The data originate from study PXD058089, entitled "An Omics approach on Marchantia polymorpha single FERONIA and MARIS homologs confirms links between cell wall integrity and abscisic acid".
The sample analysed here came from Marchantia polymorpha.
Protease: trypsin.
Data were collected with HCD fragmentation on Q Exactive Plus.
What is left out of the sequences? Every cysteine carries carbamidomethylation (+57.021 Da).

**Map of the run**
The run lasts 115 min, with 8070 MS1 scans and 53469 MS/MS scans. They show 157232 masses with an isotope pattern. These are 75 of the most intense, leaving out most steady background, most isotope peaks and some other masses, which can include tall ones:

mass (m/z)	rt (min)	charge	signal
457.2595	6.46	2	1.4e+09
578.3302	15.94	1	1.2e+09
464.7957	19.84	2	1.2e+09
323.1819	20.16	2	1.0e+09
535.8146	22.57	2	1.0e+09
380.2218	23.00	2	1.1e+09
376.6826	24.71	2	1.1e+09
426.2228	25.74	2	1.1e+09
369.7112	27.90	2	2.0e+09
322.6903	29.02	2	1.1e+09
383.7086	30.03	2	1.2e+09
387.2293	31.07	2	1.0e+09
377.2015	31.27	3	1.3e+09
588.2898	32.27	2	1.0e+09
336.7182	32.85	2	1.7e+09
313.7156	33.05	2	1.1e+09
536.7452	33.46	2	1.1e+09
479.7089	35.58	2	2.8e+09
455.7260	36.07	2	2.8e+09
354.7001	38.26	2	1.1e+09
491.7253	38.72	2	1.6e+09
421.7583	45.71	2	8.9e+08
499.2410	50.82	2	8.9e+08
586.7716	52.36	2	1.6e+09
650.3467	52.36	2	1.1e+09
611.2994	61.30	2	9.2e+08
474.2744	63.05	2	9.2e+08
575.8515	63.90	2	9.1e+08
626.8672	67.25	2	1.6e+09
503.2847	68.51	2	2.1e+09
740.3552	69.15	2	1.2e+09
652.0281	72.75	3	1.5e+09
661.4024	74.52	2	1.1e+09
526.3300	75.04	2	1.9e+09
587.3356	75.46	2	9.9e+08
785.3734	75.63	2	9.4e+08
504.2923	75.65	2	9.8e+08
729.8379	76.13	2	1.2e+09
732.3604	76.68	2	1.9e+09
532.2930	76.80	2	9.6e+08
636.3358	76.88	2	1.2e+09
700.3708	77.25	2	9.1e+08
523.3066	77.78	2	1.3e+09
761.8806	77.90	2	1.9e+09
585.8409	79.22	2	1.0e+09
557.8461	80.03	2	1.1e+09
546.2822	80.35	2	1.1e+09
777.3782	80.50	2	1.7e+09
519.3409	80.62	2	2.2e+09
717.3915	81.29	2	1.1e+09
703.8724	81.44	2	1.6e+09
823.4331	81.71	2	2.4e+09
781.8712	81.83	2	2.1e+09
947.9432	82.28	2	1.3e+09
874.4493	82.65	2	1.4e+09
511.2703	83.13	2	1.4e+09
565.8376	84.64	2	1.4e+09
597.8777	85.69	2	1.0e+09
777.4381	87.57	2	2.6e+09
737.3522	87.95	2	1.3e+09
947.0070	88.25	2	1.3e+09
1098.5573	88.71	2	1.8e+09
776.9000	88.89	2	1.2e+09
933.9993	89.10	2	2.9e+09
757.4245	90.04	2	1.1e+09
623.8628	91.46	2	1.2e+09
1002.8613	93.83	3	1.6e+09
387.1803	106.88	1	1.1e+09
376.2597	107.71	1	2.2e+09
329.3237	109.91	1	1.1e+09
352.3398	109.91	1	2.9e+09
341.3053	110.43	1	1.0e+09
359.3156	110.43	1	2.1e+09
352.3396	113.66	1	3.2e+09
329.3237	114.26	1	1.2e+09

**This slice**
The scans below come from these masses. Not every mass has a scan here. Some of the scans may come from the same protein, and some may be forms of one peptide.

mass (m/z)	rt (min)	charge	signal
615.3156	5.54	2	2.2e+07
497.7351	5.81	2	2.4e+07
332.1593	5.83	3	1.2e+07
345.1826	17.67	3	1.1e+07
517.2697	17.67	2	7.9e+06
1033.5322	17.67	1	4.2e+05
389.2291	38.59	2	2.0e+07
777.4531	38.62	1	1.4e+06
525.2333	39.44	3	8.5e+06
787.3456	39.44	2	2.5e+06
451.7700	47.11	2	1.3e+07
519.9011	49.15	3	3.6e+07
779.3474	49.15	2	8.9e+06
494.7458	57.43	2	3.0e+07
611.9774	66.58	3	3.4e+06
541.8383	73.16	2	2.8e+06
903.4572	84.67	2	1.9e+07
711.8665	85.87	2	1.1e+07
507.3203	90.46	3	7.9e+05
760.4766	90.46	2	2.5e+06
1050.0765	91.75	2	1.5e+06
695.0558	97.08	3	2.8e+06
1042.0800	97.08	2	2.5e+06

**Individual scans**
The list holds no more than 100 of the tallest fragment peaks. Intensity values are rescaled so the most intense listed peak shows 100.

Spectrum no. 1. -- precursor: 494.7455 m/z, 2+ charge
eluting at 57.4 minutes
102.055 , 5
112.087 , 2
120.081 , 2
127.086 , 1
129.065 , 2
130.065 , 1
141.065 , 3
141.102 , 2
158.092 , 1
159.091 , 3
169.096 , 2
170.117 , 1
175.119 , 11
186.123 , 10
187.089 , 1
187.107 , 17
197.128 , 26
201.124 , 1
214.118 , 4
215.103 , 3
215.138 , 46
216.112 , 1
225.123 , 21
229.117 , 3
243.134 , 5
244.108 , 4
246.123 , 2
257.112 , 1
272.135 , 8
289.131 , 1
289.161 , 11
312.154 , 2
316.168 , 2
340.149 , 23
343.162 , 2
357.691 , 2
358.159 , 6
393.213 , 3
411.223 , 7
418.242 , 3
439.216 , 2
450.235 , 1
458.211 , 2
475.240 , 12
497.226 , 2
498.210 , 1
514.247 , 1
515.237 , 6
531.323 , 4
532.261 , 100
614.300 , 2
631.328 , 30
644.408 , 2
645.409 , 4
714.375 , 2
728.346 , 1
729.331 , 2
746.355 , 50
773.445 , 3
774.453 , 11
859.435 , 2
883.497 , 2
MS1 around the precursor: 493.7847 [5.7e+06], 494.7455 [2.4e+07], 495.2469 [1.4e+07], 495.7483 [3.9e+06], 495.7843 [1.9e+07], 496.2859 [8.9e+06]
Match: ELDVGWNR [99%]
From: sucrose-phosphate phosphatase (AXG93_523s1040, A0A176VW22)
Assigned peaks: y4 532.26 | y6 746.36 | a2 215.14 | y5 631.33 | b3-H2O 340.15 | b2-H2O 225.12 | int(DV-CO) 187.11 | y3 475.24 | y2 289.16 | y1 175.12 | y2-NH3 272.14 | y4-NH3 515.24 | b3 358.16 | a1 102.06 | b2 243.13 | int(GW) 244.11 | immonium W 159.09 | int(LD) 229.12 | int(DV) 215.10 | y6-NH3 729.33 | y7 859.44 | y5²⁺ 316.17 | b4-H2O 439.22 | y3-NH3 458.21 | y5-NH3 614.30 | immonium R-NH3 112.09 | y1-NH3 158.09 | int(GW-CO) 216.11 | y6-H2O 728.35 | b5 514.25 | int(LD-CO) 201.12
Looks chimeric with: NVEILGSVR, 2+, precursor 493.78. Ions: b2 214.12 | b3 343.16 | y4 418.24 | y5 531.32 | y6 644.41 | y7 773.45

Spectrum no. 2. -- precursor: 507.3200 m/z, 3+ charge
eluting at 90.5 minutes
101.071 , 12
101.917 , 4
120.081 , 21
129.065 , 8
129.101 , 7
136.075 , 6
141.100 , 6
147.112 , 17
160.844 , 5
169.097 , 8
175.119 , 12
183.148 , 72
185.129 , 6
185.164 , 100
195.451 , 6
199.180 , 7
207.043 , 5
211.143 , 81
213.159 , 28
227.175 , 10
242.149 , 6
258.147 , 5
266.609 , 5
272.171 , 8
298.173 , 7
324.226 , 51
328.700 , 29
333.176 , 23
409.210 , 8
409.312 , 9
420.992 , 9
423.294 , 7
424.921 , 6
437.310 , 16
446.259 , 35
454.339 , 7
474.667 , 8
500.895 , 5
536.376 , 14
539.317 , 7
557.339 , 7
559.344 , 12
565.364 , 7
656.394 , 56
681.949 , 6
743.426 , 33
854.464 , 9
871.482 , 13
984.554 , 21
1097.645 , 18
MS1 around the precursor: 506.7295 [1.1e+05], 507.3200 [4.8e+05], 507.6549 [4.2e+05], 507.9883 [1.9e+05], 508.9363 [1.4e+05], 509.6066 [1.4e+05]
Match: VIPIILQSPLIGEK [99%]
From: HECT domain-containing protein (Mp_4g10210, A0AAF6B8D2)
Assigned peaks: a2 185.16 | int(IP) 211.14 | int(IP-CO) 183.15 | y6 656.39 | int(IPI) 324.23 | y4 446.26 | y7 743.43 | y6²⁺ 328.70 | b2 213.16 | y3 333.18 | y10 1097.65 | y1 147.11 | int(IPII) 437.31 | b5 536.38 | y8 871.48 | immonium Q 101.07 | y5 559.34 | int(II) 227.18 | y8-NH3 854.46 | b4 423.29 | int(SPL) 298.17 | y1-H2O 129.10 | int(II-CO) 199.18 | int(PIILQ) 565.36 | int(LQ) 242.15 | y2-H2O 258.15

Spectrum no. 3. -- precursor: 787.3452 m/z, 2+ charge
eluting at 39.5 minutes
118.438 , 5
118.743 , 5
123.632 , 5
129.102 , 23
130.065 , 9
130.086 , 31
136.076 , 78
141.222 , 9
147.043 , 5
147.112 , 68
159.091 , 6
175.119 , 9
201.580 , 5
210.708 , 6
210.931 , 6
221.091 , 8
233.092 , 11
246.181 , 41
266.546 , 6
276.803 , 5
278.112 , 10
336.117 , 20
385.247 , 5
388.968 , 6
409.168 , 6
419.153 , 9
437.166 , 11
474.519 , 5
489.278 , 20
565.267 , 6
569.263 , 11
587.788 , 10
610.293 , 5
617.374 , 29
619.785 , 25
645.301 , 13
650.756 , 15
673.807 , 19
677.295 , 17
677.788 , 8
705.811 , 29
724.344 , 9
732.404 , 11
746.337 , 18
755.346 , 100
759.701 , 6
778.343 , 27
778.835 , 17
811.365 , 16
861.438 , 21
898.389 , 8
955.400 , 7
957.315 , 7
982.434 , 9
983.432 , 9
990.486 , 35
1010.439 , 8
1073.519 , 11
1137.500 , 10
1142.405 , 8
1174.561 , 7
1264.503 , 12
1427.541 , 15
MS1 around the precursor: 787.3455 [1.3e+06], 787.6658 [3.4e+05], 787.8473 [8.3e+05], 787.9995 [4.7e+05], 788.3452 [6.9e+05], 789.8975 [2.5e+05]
Match: YGDTM[Oxidation]EEDKGWVK [99%]
From: sucrose-phosphate phosphatase (AXG93_523s1040, A0A176VW22)
Assigned peaks: precursor-CH4SO²⁺ 755.35 | immonium Y 136.08 | y1 147.11 | y2 246.18 | y8 990.49 | y1-NH3 130.09 | y12²⁺ 705.81 | y5 617.37 | precursor-H2O²⁺ 778.34 | y10²⁺ 619.79 | y1-H2O 129.10 | y7 861.44 | b3 336.12 | y4 489.28 | y12-CH4SO²⁺ 673.81 | y11²⁺ 677.30 | precursor-NH3²⁺ 778.84 | y11-CH4SO²⁺ 645.30 | b11-CH4SO 1264.50 | y9²⁺ 569.26 | y6 732.40 | y9-CH4SO 1073.52 | b4 437.17 | y10-CH4SO²⁺ 587.79 | b4-H2O 419.15 | b2 221.09 | y10-CH4SO 1174.56 | b8 957.32 | immonium W 159.09 | a4 409.17

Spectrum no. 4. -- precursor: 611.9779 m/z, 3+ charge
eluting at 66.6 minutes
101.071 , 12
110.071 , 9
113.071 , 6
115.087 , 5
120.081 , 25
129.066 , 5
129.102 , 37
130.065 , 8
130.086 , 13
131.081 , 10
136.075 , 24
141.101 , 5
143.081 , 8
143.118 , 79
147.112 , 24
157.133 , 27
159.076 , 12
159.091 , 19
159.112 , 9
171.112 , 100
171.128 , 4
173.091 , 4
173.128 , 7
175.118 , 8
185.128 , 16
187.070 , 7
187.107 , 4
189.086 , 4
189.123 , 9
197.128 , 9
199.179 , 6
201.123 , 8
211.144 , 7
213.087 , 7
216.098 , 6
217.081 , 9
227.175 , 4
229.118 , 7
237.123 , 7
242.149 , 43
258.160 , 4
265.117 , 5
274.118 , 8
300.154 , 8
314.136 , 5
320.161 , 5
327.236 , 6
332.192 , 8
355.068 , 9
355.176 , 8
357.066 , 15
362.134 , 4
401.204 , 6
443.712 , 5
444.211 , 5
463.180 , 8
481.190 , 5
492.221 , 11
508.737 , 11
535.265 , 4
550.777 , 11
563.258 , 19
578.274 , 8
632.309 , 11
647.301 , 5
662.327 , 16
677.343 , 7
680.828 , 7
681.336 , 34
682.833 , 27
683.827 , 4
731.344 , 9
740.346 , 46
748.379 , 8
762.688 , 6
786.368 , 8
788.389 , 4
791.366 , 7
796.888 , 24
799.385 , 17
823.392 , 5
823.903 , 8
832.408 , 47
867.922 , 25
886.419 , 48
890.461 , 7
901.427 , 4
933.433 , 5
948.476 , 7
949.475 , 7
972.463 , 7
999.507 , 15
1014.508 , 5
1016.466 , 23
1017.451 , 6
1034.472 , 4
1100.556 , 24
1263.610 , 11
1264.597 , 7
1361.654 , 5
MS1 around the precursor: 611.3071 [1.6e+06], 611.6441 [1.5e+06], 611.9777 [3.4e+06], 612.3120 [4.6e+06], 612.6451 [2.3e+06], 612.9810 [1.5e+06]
Match: VAALDTYTISHVACGQK [99%]
From: HECT domain-containing protein (Mp_4g10210, A0AAF6B8D2)
Assigned peaks: b2 171.11 | a2 143.12 | y8 886.42 | y15²⁺ 832.41 | y13²⁺ 740.35 | b3 242.15 | y1-H2O 129.10 | y12²⁺ 682.83 | int(AL-CO) 157.13 | y16²⁺ 867.92 | y1 147.11 | immonium Y 136.08 | y14²⁺ 796.89 | y10 1100.56 | y5 563.26 | y7 799.39 | int(AL) 185.13 | y6 662.33 | y9 999.51 | y1-NH3 130.09 | immonium Q 101.07 | y11²⁺ 632.31 | y11 1263.61 | y10²⁺ 550.78 | y4 492.22 | immonium H 110.07 | y13-H2O²⁺ 731.34 | int(DT) 217.08 | int(IS) 201.12 | y3 332.19 | int(ALD) 300.15 | int(AA) 143.08 | int(IS-CO) 173.13 | int(LD) 229.12 | int(TY-CO) 237.12 | int(ALDT) 401.20 | int(TY) 265.12 | int(DTYT) 481.19 | y8²⁺ isotope 444.21 | int(AA-CO) 115.09 | y8²⁺ 443.71 | int(DT-CO) 189.09

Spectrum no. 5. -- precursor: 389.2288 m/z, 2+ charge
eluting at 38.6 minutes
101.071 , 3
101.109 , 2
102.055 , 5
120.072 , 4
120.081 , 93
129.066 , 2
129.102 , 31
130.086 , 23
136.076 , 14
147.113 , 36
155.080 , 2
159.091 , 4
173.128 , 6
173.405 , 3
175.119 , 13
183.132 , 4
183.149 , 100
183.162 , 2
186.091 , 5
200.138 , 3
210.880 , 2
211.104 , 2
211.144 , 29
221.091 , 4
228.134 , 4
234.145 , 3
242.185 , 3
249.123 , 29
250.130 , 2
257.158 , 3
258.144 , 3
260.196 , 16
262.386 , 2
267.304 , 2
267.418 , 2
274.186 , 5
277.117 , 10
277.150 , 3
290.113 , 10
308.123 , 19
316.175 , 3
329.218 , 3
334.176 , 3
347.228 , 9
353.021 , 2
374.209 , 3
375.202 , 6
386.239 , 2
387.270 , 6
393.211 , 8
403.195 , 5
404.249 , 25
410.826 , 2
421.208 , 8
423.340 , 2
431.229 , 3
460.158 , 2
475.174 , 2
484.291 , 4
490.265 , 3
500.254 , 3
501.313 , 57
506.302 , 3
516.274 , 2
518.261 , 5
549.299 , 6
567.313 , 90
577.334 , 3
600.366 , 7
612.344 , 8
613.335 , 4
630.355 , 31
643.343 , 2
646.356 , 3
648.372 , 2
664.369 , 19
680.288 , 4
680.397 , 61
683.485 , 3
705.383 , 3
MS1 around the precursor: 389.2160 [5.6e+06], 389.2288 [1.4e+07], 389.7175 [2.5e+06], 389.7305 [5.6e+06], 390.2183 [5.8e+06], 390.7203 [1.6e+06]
Match: PLYGSLK [99%]
From: sucrose-phosphate phosphatase (AXG93_523s1040, A0A176VW22)
Assigned peaks: a2 183.15 | y5 567.31 | y6 680.40 | y1 147.11 | y1-H2O 129.10 | b2 211.14 | y4 404.25 | y1-NH3 130.09 | int(YGS) 308.12 | y2 260.20 | immonium Y 136.08 | int(YGS-H2O) 290.11 | y3 347.23 | int(LYGS) 421.21 | y5-H2O 549.30 | b5 518.26 | b6-H2O 613.34 | int(YG) 221.09 | b5-H2O 500.25 | b4 431.23 | int(LYG) 334.18 | y2-H2O 242.19 | b3 374.21 | a5 490.27 | y3-H2O 329.22 | int(GSL) 258.14 | y4-H2O 386.24 | immonium K 101.11

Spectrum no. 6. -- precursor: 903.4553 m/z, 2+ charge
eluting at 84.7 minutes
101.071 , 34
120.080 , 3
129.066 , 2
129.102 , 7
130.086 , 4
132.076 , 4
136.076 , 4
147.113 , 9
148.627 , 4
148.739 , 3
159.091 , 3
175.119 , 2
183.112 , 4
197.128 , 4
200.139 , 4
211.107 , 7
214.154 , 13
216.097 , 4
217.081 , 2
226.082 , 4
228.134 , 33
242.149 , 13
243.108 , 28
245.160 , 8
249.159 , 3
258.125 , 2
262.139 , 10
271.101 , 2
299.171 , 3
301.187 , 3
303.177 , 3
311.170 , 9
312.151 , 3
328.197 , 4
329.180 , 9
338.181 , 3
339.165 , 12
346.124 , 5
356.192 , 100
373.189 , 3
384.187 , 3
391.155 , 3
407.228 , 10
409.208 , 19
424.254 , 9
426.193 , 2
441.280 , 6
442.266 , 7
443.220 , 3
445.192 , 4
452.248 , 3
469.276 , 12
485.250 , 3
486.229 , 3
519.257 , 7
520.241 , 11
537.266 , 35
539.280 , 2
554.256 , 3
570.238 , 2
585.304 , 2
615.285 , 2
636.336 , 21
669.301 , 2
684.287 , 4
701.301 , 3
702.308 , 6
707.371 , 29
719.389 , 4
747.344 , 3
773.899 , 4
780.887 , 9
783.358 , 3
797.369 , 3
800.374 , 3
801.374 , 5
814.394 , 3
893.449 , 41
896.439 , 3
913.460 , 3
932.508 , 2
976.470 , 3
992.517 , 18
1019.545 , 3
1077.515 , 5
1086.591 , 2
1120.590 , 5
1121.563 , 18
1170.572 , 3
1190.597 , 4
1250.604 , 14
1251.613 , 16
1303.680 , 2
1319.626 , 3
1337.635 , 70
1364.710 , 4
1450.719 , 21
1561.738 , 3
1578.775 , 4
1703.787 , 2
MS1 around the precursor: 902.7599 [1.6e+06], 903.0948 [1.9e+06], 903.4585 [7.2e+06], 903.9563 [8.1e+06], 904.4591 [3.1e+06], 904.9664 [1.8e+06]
Match: INQISEEVWAVQFDK [99%]
From: sucrose-phosphate phosphatase (AXG93_523s1040, A0A176VW22)
Assigned peaks: b3 356.19 | y11 1337.64 | y7 893.45 | y4 537.27 | immonium Q 101.07 | b2 228.13 | y6 707.37 | int(NQ) 243.11 | y5 636.34 | y12 1450.72 | y3 409.21 | y8 992.52 | y9 1121.56 | y10 isotope 1251.61 | y10 1250.60 | int(QI) 242.15 | int(QI-CO) 214.15 | b3-NH3 339.17 | b4 469.28 | y4-NH3 520.24 | y2 262.14 | int(QIS) 329.18 | y1 147.11 | y13-H2O²⁺ 780.89 | int(QIS-H2O) 311.17 | y4-H2O 519.26 | y1-H2O 129.10 | b2-NH3 211.11 | a4 441.28 | int(SEE) 346.12 | y13 1578.78 | a3 328.20 | y1-NH3 130.09 | a2 200.14 | int(SEEV) 445.19 | b4-NH3 452.25 | y11-H2O 1319.63 | b3-H2O 338.18 | b7 814.39 | immonium F 120.08 | b8 913.46 | immonium W 159.09 | int(AVQ) 299.17 | b7-NH3 797.37 | b10 1170.57 | int(WAVQ) 485.25 | y13-NH3 1561.74 | b8-NH3 896.44 | int(SE) 217.08 | b5-NH3 539.28 | int(WA) 258.13

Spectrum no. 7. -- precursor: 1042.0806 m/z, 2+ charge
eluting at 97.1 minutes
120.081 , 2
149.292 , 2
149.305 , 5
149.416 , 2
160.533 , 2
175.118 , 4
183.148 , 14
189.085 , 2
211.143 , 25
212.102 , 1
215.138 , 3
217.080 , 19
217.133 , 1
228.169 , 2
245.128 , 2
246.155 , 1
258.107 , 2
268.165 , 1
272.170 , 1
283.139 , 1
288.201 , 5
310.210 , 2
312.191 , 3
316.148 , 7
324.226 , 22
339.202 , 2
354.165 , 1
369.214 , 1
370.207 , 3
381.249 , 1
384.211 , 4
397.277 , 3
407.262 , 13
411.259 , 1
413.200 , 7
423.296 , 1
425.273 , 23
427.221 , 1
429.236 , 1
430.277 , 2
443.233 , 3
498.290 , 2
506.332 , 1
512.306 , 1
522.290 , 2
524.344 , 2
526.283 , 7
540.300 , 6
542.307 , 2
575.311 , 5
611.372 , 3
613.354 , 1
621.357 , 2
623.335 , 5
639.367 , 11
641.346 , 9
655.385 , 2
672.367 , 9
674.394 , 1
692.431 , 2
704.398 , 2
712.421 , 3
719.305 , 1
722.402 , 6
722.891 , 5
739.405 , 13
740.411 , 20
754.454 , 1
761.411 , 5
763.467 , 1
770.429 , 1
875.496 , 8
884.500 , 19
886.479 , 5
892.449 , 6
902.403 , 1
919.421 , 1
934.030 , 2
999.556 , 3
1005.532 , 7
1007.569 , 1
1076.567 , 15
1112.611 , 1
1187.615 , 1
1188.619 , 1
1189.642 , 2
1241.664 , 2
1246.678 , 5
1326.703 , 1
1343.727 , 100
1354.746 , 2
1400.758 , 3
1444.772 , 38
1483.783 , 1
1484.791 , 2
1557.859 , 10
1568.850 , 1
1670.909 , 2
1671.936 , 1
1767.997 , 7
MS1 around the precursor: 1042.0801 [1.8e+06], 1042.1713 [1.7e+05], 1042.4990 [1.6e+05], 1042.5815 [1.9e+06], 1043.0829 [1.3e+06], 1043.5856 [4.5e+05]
Match: SEVPLLTPGIAIMSVGTEIR [99%]
From: sucrose-phosphate phosphatase (AXG93_523s1040, A0A176VW22)
Assigned peaks: y13 1343.73 | y14 1444.77 | int(PL) 211.14 | int(PLLT) 425.27 | int(PLL) 324.23 | b7 740.41 | y17²⁺ 884.50 | b2 217.08 | y10 1076.57 | int(PL-CO) 183.15 | b6 639.37 | y15 1557.86 | y13²⁺ 672.37 | y17-H2O²⁺ 875.50 | b3 316.15 | b5 526.28 | b4 413.20 | y9 1005.53 | y17 1768.00 | y8 892.45 | b7-H2O 722.40 | y5 575.31 | y7 761.41 | y12 1246.68 | y14²⁺ 722.89 | y2 288.20 | y1 175.12 | a7 712.42 | a6 611.37 | int(LT) 215.14 | int(LTP) 312.19 | b6-H2O 621.36 | y11 1189.64 | y18²⁺ 934.03 | a2 189.09 | a5 498.29 | int(VPL) 310.21 | int(IM) 245.13 | int(PGIA) 339.20 | y13-NH3 1326.70 | int(PGI) 268.17 | int(VPLL) 423.30 | b10 1007.57 | y15-H2O²⁺ 770.43 | int(LTPG) 369.21
Looks chimeric with: AGELSAAELENLMVIVGNPR, 2+, precursor 1042.05. Ions: b3 258.11 | y2 272.17 | y4 443.23 | y6 655.39 | y7 754.45 | y10 1112.61 | y11 1241.66 | y12 1354.75 | y13 1483.78

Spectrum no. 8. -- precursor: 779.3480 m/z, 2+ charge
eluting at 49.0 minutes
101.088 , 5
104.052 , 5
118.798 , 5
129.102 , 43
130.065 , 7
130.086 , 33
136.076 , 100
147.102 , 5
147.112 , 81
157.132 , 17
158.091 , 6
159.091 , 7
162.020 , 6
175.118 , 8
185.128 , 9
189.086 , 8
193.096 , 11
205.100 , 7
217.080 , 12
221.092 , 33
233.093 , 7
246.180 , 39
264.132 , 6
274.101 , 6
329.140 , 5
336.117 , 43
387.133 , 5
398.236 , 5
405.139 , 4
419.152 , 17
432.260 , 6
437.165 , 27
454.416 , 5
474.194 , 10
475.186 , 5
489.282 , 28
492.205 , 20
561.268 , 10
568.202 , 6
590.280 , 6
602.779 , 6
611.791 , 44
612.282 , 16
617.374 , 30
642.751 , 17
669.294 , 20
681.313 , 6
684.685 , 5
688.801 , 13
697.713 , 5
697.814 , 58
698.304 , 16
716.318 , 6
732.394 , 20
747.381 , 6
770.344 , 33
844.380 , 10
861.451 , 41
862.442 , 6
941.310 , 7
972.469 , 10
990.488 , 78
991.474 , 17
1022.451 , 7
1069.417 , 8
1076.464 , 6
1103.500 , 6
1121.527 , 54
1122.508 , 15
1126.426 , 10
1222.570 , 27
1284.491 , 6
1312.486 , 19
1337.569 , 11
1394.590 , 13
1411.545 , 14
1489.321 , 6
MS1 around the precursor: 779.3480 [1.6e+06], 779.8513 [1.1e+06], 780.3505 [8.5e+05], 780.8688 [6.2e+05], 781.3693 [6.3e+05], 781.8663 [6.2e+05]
Relative to scan 3, this peptide measures about 15.99 Da lighter. Shared peaks include that scan's b4, y1, y2, y4, y5, y6, y7 and y8. Moved by the same mass, divided by the ion's charge: that scan's b8 to 941.31, y9²⁺ to 561.27, y10²⁺ to 611.79, y11²⁺ to 669.29, y12²⁺ to 697.81.
Match: YGDTMEEDKGWVK [99%]
From: sucrose-phosphate phosphatase (AXG93_523s1040, A0A176VW22)
Assigned peaks: immonium Y 136.08 | y1 147.11 | y8 990.49 | y12²⁺ 697.81 | y9 1121.53 | y10²⁺ 611.79 | b3 336.12 | y1-H2O 129.10 | y7 861.45 | y2 246.18 | y1-NH3 130.09 | b2 221.09 | precursor-H2O²⁺ 770.34 | y5 617.37 | y4 489.28 | b4 437.17 | y10 1222.57 | y6 732.39 | y11²⁺ 669.29 | b4-H2O 419.15 | y12-H2O²⁺ 688.80 | int(DT) 217.08 | a2 193.10 | y9²⁺ 561.27 | b10 1126.43 | y8-H2O 972.47 | int(DT-CO) 189.09 | b9 1069.42 | int(TM-CO) 205.10 | immonium W 159.09 | int(TM) 233.09 | b8 941.31 | y3 432.26 | b5 568.20 | y10-H2O²⁺ 602.78 | int(GDT) 274.10 | y9-H2O 1103.50 | immonium M 104.05 | int(GDTM) 405.14

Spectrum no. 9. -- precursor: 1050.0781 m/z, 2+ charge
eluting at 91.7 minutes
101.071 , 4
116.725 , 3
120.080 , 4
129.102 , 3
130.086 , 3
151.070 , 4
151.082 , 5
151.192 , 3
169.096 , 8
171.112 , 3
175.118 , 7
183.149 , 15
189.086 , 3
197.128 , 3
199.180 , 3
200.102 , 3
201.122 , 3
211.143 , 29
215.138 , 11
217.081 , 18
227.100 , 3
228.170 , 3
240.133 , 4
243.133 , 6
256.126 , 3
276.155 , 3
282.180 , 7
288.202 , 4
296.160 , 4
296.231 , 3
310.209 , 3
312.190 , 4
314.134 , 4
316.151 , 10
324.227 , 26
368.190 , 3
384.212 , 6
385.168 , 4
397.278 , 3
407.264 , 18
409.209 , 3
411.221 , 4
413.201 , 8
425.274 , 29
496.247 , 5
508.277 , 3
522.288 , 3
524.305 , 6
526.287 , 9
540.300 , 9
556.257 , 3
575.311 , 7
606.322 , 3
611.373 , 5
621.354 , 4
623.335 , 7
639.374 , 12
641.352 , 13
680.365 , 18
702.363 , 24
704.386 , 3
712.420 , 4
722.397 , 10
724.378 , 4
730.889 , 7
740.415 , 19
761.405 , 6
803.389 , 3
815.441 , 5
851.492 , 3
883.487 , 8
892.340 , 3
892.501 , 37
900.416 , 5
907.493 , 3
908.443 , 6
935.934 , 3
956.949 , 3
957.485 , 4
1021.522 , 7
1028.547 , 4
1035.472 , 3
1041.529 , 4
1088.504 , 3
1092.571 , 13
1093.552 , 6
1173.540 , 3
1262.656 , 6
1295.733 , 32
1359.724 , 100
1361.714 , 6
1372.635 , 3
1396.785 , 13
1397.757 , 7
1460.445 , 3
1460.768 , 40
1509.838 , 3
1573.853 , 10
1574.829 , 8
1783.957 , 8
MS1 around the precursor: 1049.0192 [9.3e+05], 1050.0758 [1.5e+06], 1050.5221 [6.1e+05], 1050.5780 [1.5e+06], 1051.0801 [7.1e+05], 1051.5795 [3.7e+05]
Against scan 7, this peptide measures about 15.99 Da heavier. The peaks in common include that scan's b4, b5, b6, b7, y1, y2, y5 and y7. Shifted by that mass, divided by the ion's charge: scan 7's y8 to 908.44, y9 to 1021.52, y10 to 1092.57, y13 to 1359.72, y13²⁺ to 680.37.
Match: SEVPLLTPGIAIM[Oxidation]SVGTEIR [99%]
From: sucrose-phosphate phosphatase (AXG93_523s1040, A0A176VW22)
Assigned peaks: y13 1359.72 | y14 1460.77 | y17²⁺ 892.50 | y13-CH4SO 1295.73 | int(PL) 211.14 | int(PLLT) 425.27 | int(PLL) 324.23 | b7 740.42 | b2 217.08 | y13²⁺ 680.37 | int(PL-CO) 183.15 | y10 1092.57 | b6 639.37 | int(LT) 215.14 | b3 316.15 | b7-H2O 722.40 | y15 1573.85 | b5 526.29 | y17-H2O²⁺ 883.49 | b4 413.20 | y5 575.31 | y1 175.12 | y14²⁺ 730.89 | y9 1021.52 | y7 761.41 | int(EI) 243.13 | y8 908.44 | a6 611.37 | a7 712.42 | b6-H2O 621.35 | y2 288.20 | int(LTP) 312.19 | int(VP) 197.13 | int(TPG) 256.13 | b5-H2O 508.28 | int(VPL) 310.21 | int(GI) 171.11 | a2 189.09

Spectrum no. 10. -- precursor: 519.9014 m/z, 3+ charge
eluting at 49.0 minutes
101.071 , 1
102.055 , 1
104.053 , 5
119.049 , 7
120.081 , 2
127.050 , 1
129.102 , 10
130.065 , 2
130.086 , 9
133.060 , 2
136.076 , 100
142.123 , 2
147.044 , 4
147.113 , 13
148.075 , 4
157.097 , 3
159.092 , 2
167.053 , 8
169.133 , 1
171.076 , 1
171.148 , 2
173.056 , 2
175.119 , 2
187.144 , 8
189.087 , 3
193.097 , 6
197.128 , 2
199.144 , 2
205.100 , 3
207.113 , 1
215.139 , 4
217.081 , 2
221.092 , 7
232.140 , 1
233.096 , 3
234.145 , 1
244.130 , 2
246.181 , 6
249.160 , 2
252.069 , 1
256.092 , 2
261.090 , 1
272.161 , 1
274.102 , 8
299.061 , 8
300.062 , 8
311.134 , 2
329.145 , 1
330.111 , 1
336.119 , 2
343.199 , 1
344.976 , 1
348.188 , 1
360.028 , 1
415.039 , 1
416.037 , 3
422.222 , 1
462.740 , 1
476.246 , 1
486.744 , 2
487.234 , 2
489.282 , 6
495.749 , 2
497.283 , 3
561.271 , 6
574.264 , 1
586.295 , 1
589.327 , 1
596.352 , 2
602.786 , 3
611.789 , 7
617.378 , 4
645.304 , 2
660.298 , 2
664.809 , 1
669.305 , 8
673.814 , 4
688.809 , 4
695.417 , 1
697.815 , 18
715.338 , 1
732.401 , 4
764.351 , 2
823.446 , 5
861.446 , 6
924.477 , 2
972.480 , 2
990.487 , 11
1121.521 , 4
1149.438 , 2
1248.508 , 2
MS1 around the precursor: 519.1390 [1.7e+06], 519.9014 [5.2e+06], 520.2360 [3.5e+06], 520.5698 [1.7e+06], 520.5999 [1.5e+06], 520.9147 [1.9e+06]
Same neutral mass as scan 8, in a different charge state and at about the same time. Recurring here: that scan's y6, y7, y8, y9, y9²⁺, y10²⁺, y11²⁺ and y12²⁺.
Match: YGDTMEEDKGWVK [99%]
From: sucrose-phosphate phosphatase (AXG93_523s1040, A0A176VW22)
Assigned peaks: immonium Y 136.08 | y12²⁺ 697.82 | y1 147.11 | y8 990.49 | y1-H2O 129.10 | y1-NH3 130.09 | int(GDT) 274.10 | y11²⁺ 669.31 | y10²⁺ 611.79 | b2 221.09 | y7 861.45 | a2 193.10 | y9²⁺ 561.27 | y4 489.28 | y2 246.18 | immonium M 104.05 | y5 617.38 | y6 732.40 | y12-H2O²⁺ 688.81 | y9 1121.52 | int(TM) 233.10 | int(TM-CO) 205.10 | int(DT-CO) 189.09 | y10-H2O²⁺ 602.79 | int(DT) 217.08 | y8-H2O 972.48 | y8-H2O²⁺ 486.74 | y8²⁺ 495.75 | int(GDT-H2O) 256.09 | int(DK) 244.13 | y8-NH3²⁺ 487.23 | immonium W 159.09 | b3 336.12 | y11-H2O²⁺ 660.30 | int(GD) 173.06 | int(ME) 261.09 | immonium E 102.06 | y7-H2O²⁺ 422.22

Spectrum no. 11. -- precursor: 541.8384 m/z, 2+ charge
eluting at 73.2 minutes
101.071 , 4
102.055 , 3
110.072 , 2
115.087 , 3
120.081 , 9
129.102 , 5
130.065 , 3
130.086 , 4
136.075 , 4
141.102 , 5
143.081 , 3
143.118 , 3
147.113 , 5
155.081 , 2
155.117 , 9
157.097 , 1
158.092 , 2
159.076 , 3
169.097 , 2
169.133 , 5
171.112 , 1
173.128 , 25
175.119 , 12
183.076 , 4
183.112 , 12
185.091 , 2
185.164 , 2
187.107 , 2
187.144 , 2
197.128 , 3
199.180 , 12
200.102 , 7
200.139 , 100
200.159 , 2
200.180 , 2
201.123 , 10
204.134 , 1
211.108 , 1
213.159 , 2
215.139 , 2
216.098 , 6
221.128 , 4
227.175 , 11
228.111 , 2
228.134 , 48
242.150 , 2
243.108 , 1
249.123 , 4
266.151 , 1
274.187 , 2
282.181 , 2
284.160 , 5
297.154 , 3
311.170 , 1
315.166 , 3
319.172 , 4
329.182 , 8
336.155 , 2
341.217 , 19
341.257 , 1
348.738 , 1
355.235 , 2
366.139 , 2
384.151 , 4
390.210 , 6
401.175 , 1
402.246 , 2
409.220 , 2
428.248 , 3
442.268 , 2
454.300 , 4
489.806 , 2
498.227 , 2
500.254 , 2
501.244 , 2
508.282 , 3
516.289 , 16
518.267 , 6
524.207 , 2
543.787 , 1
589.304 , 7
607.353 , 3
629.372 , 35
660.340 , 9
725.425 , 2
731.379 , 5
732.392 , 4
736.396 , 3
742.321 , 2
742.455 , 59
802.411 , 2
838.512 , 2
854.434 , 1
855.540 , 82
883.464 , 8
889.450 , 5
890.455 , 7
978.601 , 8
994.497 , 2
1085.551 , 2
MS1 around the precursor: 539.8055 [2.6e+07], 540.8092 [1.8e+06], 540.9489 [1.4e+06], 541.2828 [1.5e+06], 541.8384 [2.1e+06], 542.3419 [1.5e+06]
Match: NIILLNQVR [90%]
Assigned peaks: a2 200.14 | y7 855.54 | y6 742.46 | b2 228.13 | y5 629.37 | b3 341.22 | y4 516.29 | int(II-CO) 199.18 | y1 175.12 | int(II) 227.18 | immonium Q 101.07 | b4 454.30 | y3 402.25 | y6-NH3 725.43 | y2 274.19 | y7-NH3 838.51 | y1-NH3 158.09 | b2-NH3 211.11 | int(NQ) 243.11

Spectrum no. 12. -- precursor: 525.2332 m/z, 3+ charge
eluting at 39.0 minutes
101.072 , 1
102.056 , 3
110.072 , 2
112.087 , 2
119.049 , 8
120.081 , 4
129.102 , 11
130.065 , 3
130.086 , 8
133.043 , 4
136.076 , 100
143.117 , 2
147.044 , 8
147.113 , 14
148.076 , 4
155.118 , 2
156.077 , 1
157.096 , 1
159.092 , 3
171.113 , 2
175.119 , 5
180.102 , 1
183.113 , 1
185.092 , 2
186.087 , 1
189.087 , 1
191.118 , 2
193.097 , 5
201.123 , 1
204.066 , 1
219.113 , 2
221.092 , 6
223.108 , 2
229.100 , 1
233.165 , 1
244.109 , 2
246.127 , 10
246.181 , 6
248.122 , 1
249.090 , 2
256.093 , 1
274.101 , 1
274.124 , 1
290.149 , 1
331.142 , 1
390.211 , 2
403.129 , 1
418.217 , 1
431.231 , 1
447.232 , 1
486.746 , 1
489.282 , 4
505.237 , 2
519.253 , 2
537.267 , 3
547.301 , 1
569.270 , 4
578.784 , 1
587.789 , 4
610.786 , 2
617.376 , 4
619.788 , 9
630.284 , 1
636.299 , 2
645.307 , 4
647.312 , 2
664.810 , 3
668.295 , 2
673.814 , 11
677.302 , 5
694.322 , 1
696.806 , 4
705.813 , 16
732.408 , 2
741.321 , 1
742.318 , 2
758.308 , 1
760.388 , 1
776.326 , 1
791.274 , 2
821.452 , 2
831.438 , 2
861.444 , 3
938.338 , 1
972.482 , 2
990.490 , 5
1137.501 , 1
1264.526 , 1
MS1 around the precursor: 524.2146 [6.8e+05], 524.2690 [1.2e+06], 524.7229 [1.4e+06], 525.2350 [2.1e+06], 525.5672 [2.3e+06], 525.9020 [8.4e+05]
Same neutral mass as scan 3, at another charge and at about the same time. The peaks in common include that scan's y5, y6, y7, y8, y9²⁺, y10²⁺, y11²⁺ and y12²⁺.
Match: YGDTM[Oxidation]EEDKGWVK [99%]
From: sucrose-phosphate phosphatase (AXG93_523s1040, A0A176VW22)
Assigned peaks: immonium Y 136.08 | y12²⁺ 705.81 | y1 147.11 | y12-CH4SO²⁺ 673.81 | y1-H2O 129.10 | y10²⁺ 619.79 | y1-NH3 130.09 | y2 246.18 | b2 221.09 | a2 193.10 | y11²⁺ 677.30 | y8 990.49 | y10-CH4SO²⁺ 587.79 | y4 489.28 | y9²⁺ 569.27 | y12-H2O²⁺ 696.81 | y5 617.38 | y11-CH4SO²⁺ 645.31 | y7 861.44 | immonium E 102.06 | immonium W 159.09 | y9-CH4SO²⁺ 537.27 | y6 732.41 | int(GW) 244.11 | int(TM[Oxidation]) 249.09 | y10-H2O²⁺ 610.79 | y11-H2O²⁺ 668.30 | y8-H2O 972.48 | int(GDT) 274.10 | int(GDT-H2O) 256.09 | y7²⁺ 431.23 | y8-H2O²⁺ 486.75

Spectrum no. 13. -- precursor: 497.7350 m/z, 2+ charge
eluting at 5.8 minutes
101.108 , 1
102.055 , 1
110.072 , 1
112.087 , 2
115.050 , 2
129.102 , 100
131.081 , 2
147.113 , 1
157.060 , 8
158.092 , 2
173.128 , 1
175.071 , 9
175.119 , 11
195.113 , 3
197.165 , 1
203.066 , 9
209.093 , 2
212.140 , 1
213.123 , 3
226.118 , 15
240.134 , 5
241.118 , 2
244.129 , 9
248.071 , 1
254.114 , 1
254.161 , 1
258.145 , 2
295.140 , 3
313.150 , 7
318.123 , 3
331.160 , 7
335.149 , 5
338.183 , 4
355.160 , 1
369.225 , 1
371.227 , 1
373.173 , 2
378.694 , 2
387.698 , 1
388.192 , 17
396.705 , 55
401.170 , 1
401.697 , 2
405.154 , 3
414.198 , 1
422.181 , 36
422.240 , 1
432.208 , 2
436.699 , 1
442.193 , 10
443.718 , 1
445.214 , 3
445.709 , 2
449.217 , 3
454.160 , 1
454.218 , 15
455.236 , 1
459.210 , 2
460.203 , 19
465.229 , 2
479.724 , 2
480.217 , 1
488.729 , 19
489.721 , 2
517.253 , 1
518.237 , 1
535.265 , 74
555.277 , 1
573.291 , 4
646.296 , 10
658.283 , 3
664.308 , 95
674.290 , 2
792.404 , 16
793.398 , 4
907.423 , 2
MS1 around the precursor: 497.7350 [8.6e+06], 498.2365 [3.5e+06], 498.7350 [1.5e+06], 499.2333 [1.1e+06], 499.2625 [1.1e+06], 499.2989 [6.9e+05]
Match: SDKELSCR [99%]
From: sucrose-phosphate phosphatase (AXG93_523s1040, A0A176VW22)
Assigned peaks: y5 664.31 | y4 535.27 | y6²⁺ 396.71 | y3 422.18 | precursor-H2O²⁺ 488.73 | b4 460.20 | y6-NH3²⁺ 388.19 | y6 792.40 | y7²⁺ 454.22 | y1 175.12 | b4-H2O 442.19 | y5-H2O 646.30 | int(DK) 244.13 | b2 203.07 | a2 175.07 | b3-H2O 313.15 | b3 331.16 | int(KE-H2O) 240.13 | y2 335.15 | b5 573.29 | y7-H2O²⁺ 445.21 | y3-NH3 405.15 | y2-NH3 318.12 | int(DKE) 373.17 | y1-NH3 158.09 | immonium R-NH3 112.09 | y7-NH3²⁺ 445.71 | int(KE) 258.15 | y7 907.42 | a4 432.21 | int(DKE-H2O) 355.16 | int(SC) 248.07 | b5-H2O 555.28 | y4-NH3 518.24 | immonium K 101.11 | immonium E 102.06 | int(KEL) 371.23 | y4-H2O 517.25 | y6-H2O²⁺ 387.70

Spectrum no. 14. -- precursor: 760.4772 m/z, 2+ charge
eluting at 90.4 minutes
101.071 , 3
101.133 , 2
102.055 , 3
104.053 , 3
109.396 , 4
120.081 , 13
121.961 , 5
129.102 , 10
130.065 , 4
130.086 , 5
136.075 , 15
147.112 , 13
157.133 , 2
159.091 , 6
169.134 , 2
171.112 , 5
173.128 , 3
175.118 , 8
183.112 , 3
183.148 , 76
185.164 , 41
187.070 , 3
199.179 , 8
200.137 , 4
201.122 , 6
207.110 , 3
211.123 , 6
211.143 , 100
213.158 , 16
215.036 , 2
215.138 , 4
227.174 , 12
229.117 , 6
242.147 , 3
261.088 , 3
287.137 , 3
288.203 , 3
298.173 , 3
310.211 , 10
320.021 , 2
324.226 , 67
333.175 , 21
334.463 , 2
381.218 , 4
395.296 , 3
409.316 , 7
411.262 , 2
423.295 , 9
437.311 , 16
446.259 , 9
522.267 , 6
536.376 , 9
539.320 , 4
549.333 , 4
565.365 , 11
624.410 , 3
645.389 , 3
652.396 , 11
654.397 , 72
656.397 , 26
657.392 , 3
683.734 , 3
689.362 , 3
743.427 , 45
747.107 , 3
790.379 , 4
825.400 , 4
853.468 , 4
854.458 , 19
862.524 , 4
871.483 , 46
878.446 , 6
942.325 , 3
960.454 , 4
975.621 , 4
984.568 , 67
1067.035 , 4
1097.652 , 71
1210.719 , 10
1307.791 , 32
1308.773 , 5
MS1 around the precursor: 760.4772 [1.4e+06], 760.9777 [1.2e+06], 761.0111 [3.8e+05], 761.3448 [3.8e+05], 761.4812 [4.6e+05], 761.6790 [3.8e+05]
The same neutral mass as scan 2, in a different charge state and at about the same time. The peaks in common include scan 2's b5, y1, y3, y4, y6, y7, y8 and y10.
Match: VIPIILQSPLIGEK [99%]
From: HECT domain-containing protein (Mp_4g10210, A0AAF6B8D2)
Assigned peaks: int(IP) 211.14 | int(IP-CO) 183.15 | y12²⁺ 654.40 | y10 1097.65 | y9 984.57 | int(IPI) 324.23 | y8 871.48 | y7 743.43 | a2 185.16 | y12 1307.79 | y6 656.40 | y3 333.18 | y8-NH3 854.46 | b2 213.16 | int(IPII) 437.31 | y1 147.11 | int(II) 227.17 | int(PIILQS) 652.40 | int(PIILQ) 565.37 | y1-H2O 129.10 | b3 310.21 | y4 446.26 | b5 536.38 | b4 423.30 | int(II-CO) 199.18 | y1-NH3 130.09 | int(IG) 171.11 | y8-H2O 853.47 | y10²⁺ 549.33 | int(GE) 187.07 | int(SPL) 298.17 | immonium E 102.06 | int(LQ) 242.15 | y12-H2O²⁺ 645.39 | immonium Q 101.07

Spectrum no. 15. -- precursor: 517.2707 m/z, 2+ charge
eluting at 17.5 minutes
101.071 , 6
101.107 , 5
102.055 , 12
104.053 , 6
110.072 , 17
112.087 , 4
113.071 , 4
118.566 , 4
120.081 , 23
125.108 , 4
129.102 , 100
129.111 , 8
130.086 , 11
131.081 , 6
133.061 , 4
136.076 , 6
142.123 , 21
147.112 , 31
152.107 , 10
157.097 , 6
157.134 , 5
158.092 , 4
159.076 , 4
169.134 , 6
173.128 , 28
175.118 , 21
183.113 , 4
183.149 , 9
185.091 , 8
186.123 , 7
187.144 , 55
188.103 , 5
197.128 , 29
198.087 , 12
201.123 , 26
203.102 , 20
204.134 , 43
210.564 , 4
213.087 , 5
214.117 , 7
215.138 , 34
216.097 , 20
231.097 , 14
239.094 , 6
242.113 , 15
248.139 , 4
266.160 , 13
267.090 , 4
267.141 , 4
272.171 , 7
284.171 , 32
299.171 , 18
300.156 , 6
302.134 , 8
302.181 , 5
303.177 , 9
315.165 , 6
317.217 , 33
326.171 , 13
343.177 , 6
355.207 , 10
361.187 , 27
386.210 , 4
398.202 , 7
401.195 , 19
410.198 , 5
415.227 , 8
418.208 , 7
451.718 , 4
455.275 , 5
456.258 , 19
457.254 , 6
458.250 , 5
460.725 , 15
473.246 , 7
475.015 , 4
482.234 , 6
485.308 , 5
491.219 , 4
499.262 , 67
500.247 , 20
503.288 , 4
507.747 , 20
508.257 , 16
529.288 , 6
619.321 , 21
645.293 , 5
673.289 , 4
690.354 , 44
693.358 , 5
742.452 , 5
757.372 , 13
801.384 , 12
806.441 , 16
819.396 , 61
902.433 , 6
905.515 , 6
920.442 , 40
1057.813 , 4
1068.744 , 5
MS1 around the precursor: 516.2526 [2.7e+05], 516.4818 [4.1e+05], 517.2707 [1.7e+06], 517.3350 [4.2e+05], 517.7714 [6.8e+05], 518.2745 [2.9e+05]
Match: LTEAYTAHK [99%]
From: sucrose-phosphate phosphatase (AXG93_523s1040, A0A176VW22)
Assigned peaks: y1-H2O 129.10 | y7 819.40 | a2 187.14 | y6 690.35 | y8 920.44 | b2 215.14 | y2 284.17 | y1 147.11 | b2-H2O 197.13 | y5 619.32 | y7-H2O²⁺ 401.20 | y4 456.26 | immonium H 110.07 | precursor-H2O²⁺ 508.26 | y8²⁺ 460.73 | b3-H2O 326.17 | y2-H2O 266.16 | immonium E 102.06 | y7-H2O 801.38 | y1-NH3 130.09 | y3 355.21 | int(TEA) 302.13 | y8-H2O 902.43 | immonium Y 136.08 | immonium K 101.11 | y7²⁺ 410.20 | y8-H2O²⁺ 451.72 | y2-NH3 267.14

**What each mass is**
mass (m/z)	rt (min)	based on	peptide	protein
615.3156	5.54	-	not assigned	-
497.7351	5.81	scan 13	SDKELSCR	sucrose-phosphate phosphatase (A0A176VW22)
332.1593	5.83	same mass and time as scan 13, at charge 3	SDKELSCR	sucrose-phosphate phosphatase (A0A176VW22)
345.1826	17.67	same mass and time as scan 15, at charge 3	LTEAYTAHK	sucrose-phosphate phosphatase (A0A176VW22)
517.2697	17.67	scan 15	LTEAYTAHK	sucrose-phosphate phosphatase (A0A176VW22)
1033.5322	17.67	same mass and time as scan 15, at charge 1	LTEAYTAHK	sucrose-phosphate phosphatase (A0A176VW22)
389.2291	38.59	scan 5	PLYGSLK	sucrose-phosphate phosphatase (A0A176VW22)
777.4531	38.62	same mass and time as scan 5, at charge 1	PLYGSLK	sucrose-phosphate phosphatase (A0A176VW22)
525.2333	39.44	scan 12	YGDTM[Oxidation]EEDKGWVK	sucrose-phosphate phosphatase (A0A176VW22)
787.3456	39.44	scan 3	YGDTM[Oxidation]EEDKGWVK	sucrose-phosphate phosphatase (A0A176VW22)
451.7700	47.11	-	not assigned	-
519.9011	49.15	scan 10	YGDTMEEDKGWVK	sucrose-phosphate phosphatase (A0A176VW22)
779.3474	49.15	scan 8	YGDTMEEDKGWVK	sucrose-phosphate phosphatase (A0A176VW22)
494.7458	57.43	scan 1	ELDVGWNR	sucrose-phosphate phosphatase (A0A176VW22)
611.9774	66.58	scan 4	VAALDTYTISHVACGQK	HECT domain-containing protein (A0AAF6B8D2)
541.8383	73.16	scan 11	NIILLNQVR	-
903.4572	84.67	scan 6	INQISEEVWAVQFDK	sucrose-phosphate phosphatase (A0A176VW22)
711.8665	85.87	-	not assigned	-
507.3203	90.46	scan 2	VIPIILQSPLIGEK	HECT domain-containing protein (A0AAF6B8D2)
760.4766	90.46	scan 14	VIPIILQSPLIGEK	HECT domain-containing protein (A0AAF6B8D2)
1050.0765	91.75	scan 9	SEVPLLTPGIAIM[Oxidation]SVGTEIR	sucrose-phosphate phosphatase (A0A176VW22)
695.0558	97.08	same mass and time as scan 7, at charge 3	SEVPLLTPGIAIMSVGTEIR	sucrose-phosphate phosphatase (A0A176VW22)
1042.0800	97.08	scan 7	SEVPLLTPGIAIMSVGTEIR	sucrose-phosphate phosphatase (A0A176VW22)

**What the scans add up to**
- Scans 1, 3, 5, 6, 7, 8, 9, 10, 12, 13 and 15: 7 peptides of sucrose-phosphate phosphatase (AXG93_523s1040, A0A176VW22). These scans cover residues 63-103, 144-152, 342-348, 361-375 and 379-386 of its 503 residues.
- Scans 2, 4 and 14: 2 peptides of HECT domain-containing protein (Mp_4g10210, A0AAF6B8D2). These scans cover residues 87-103 and 562-575 of its 1091 residues.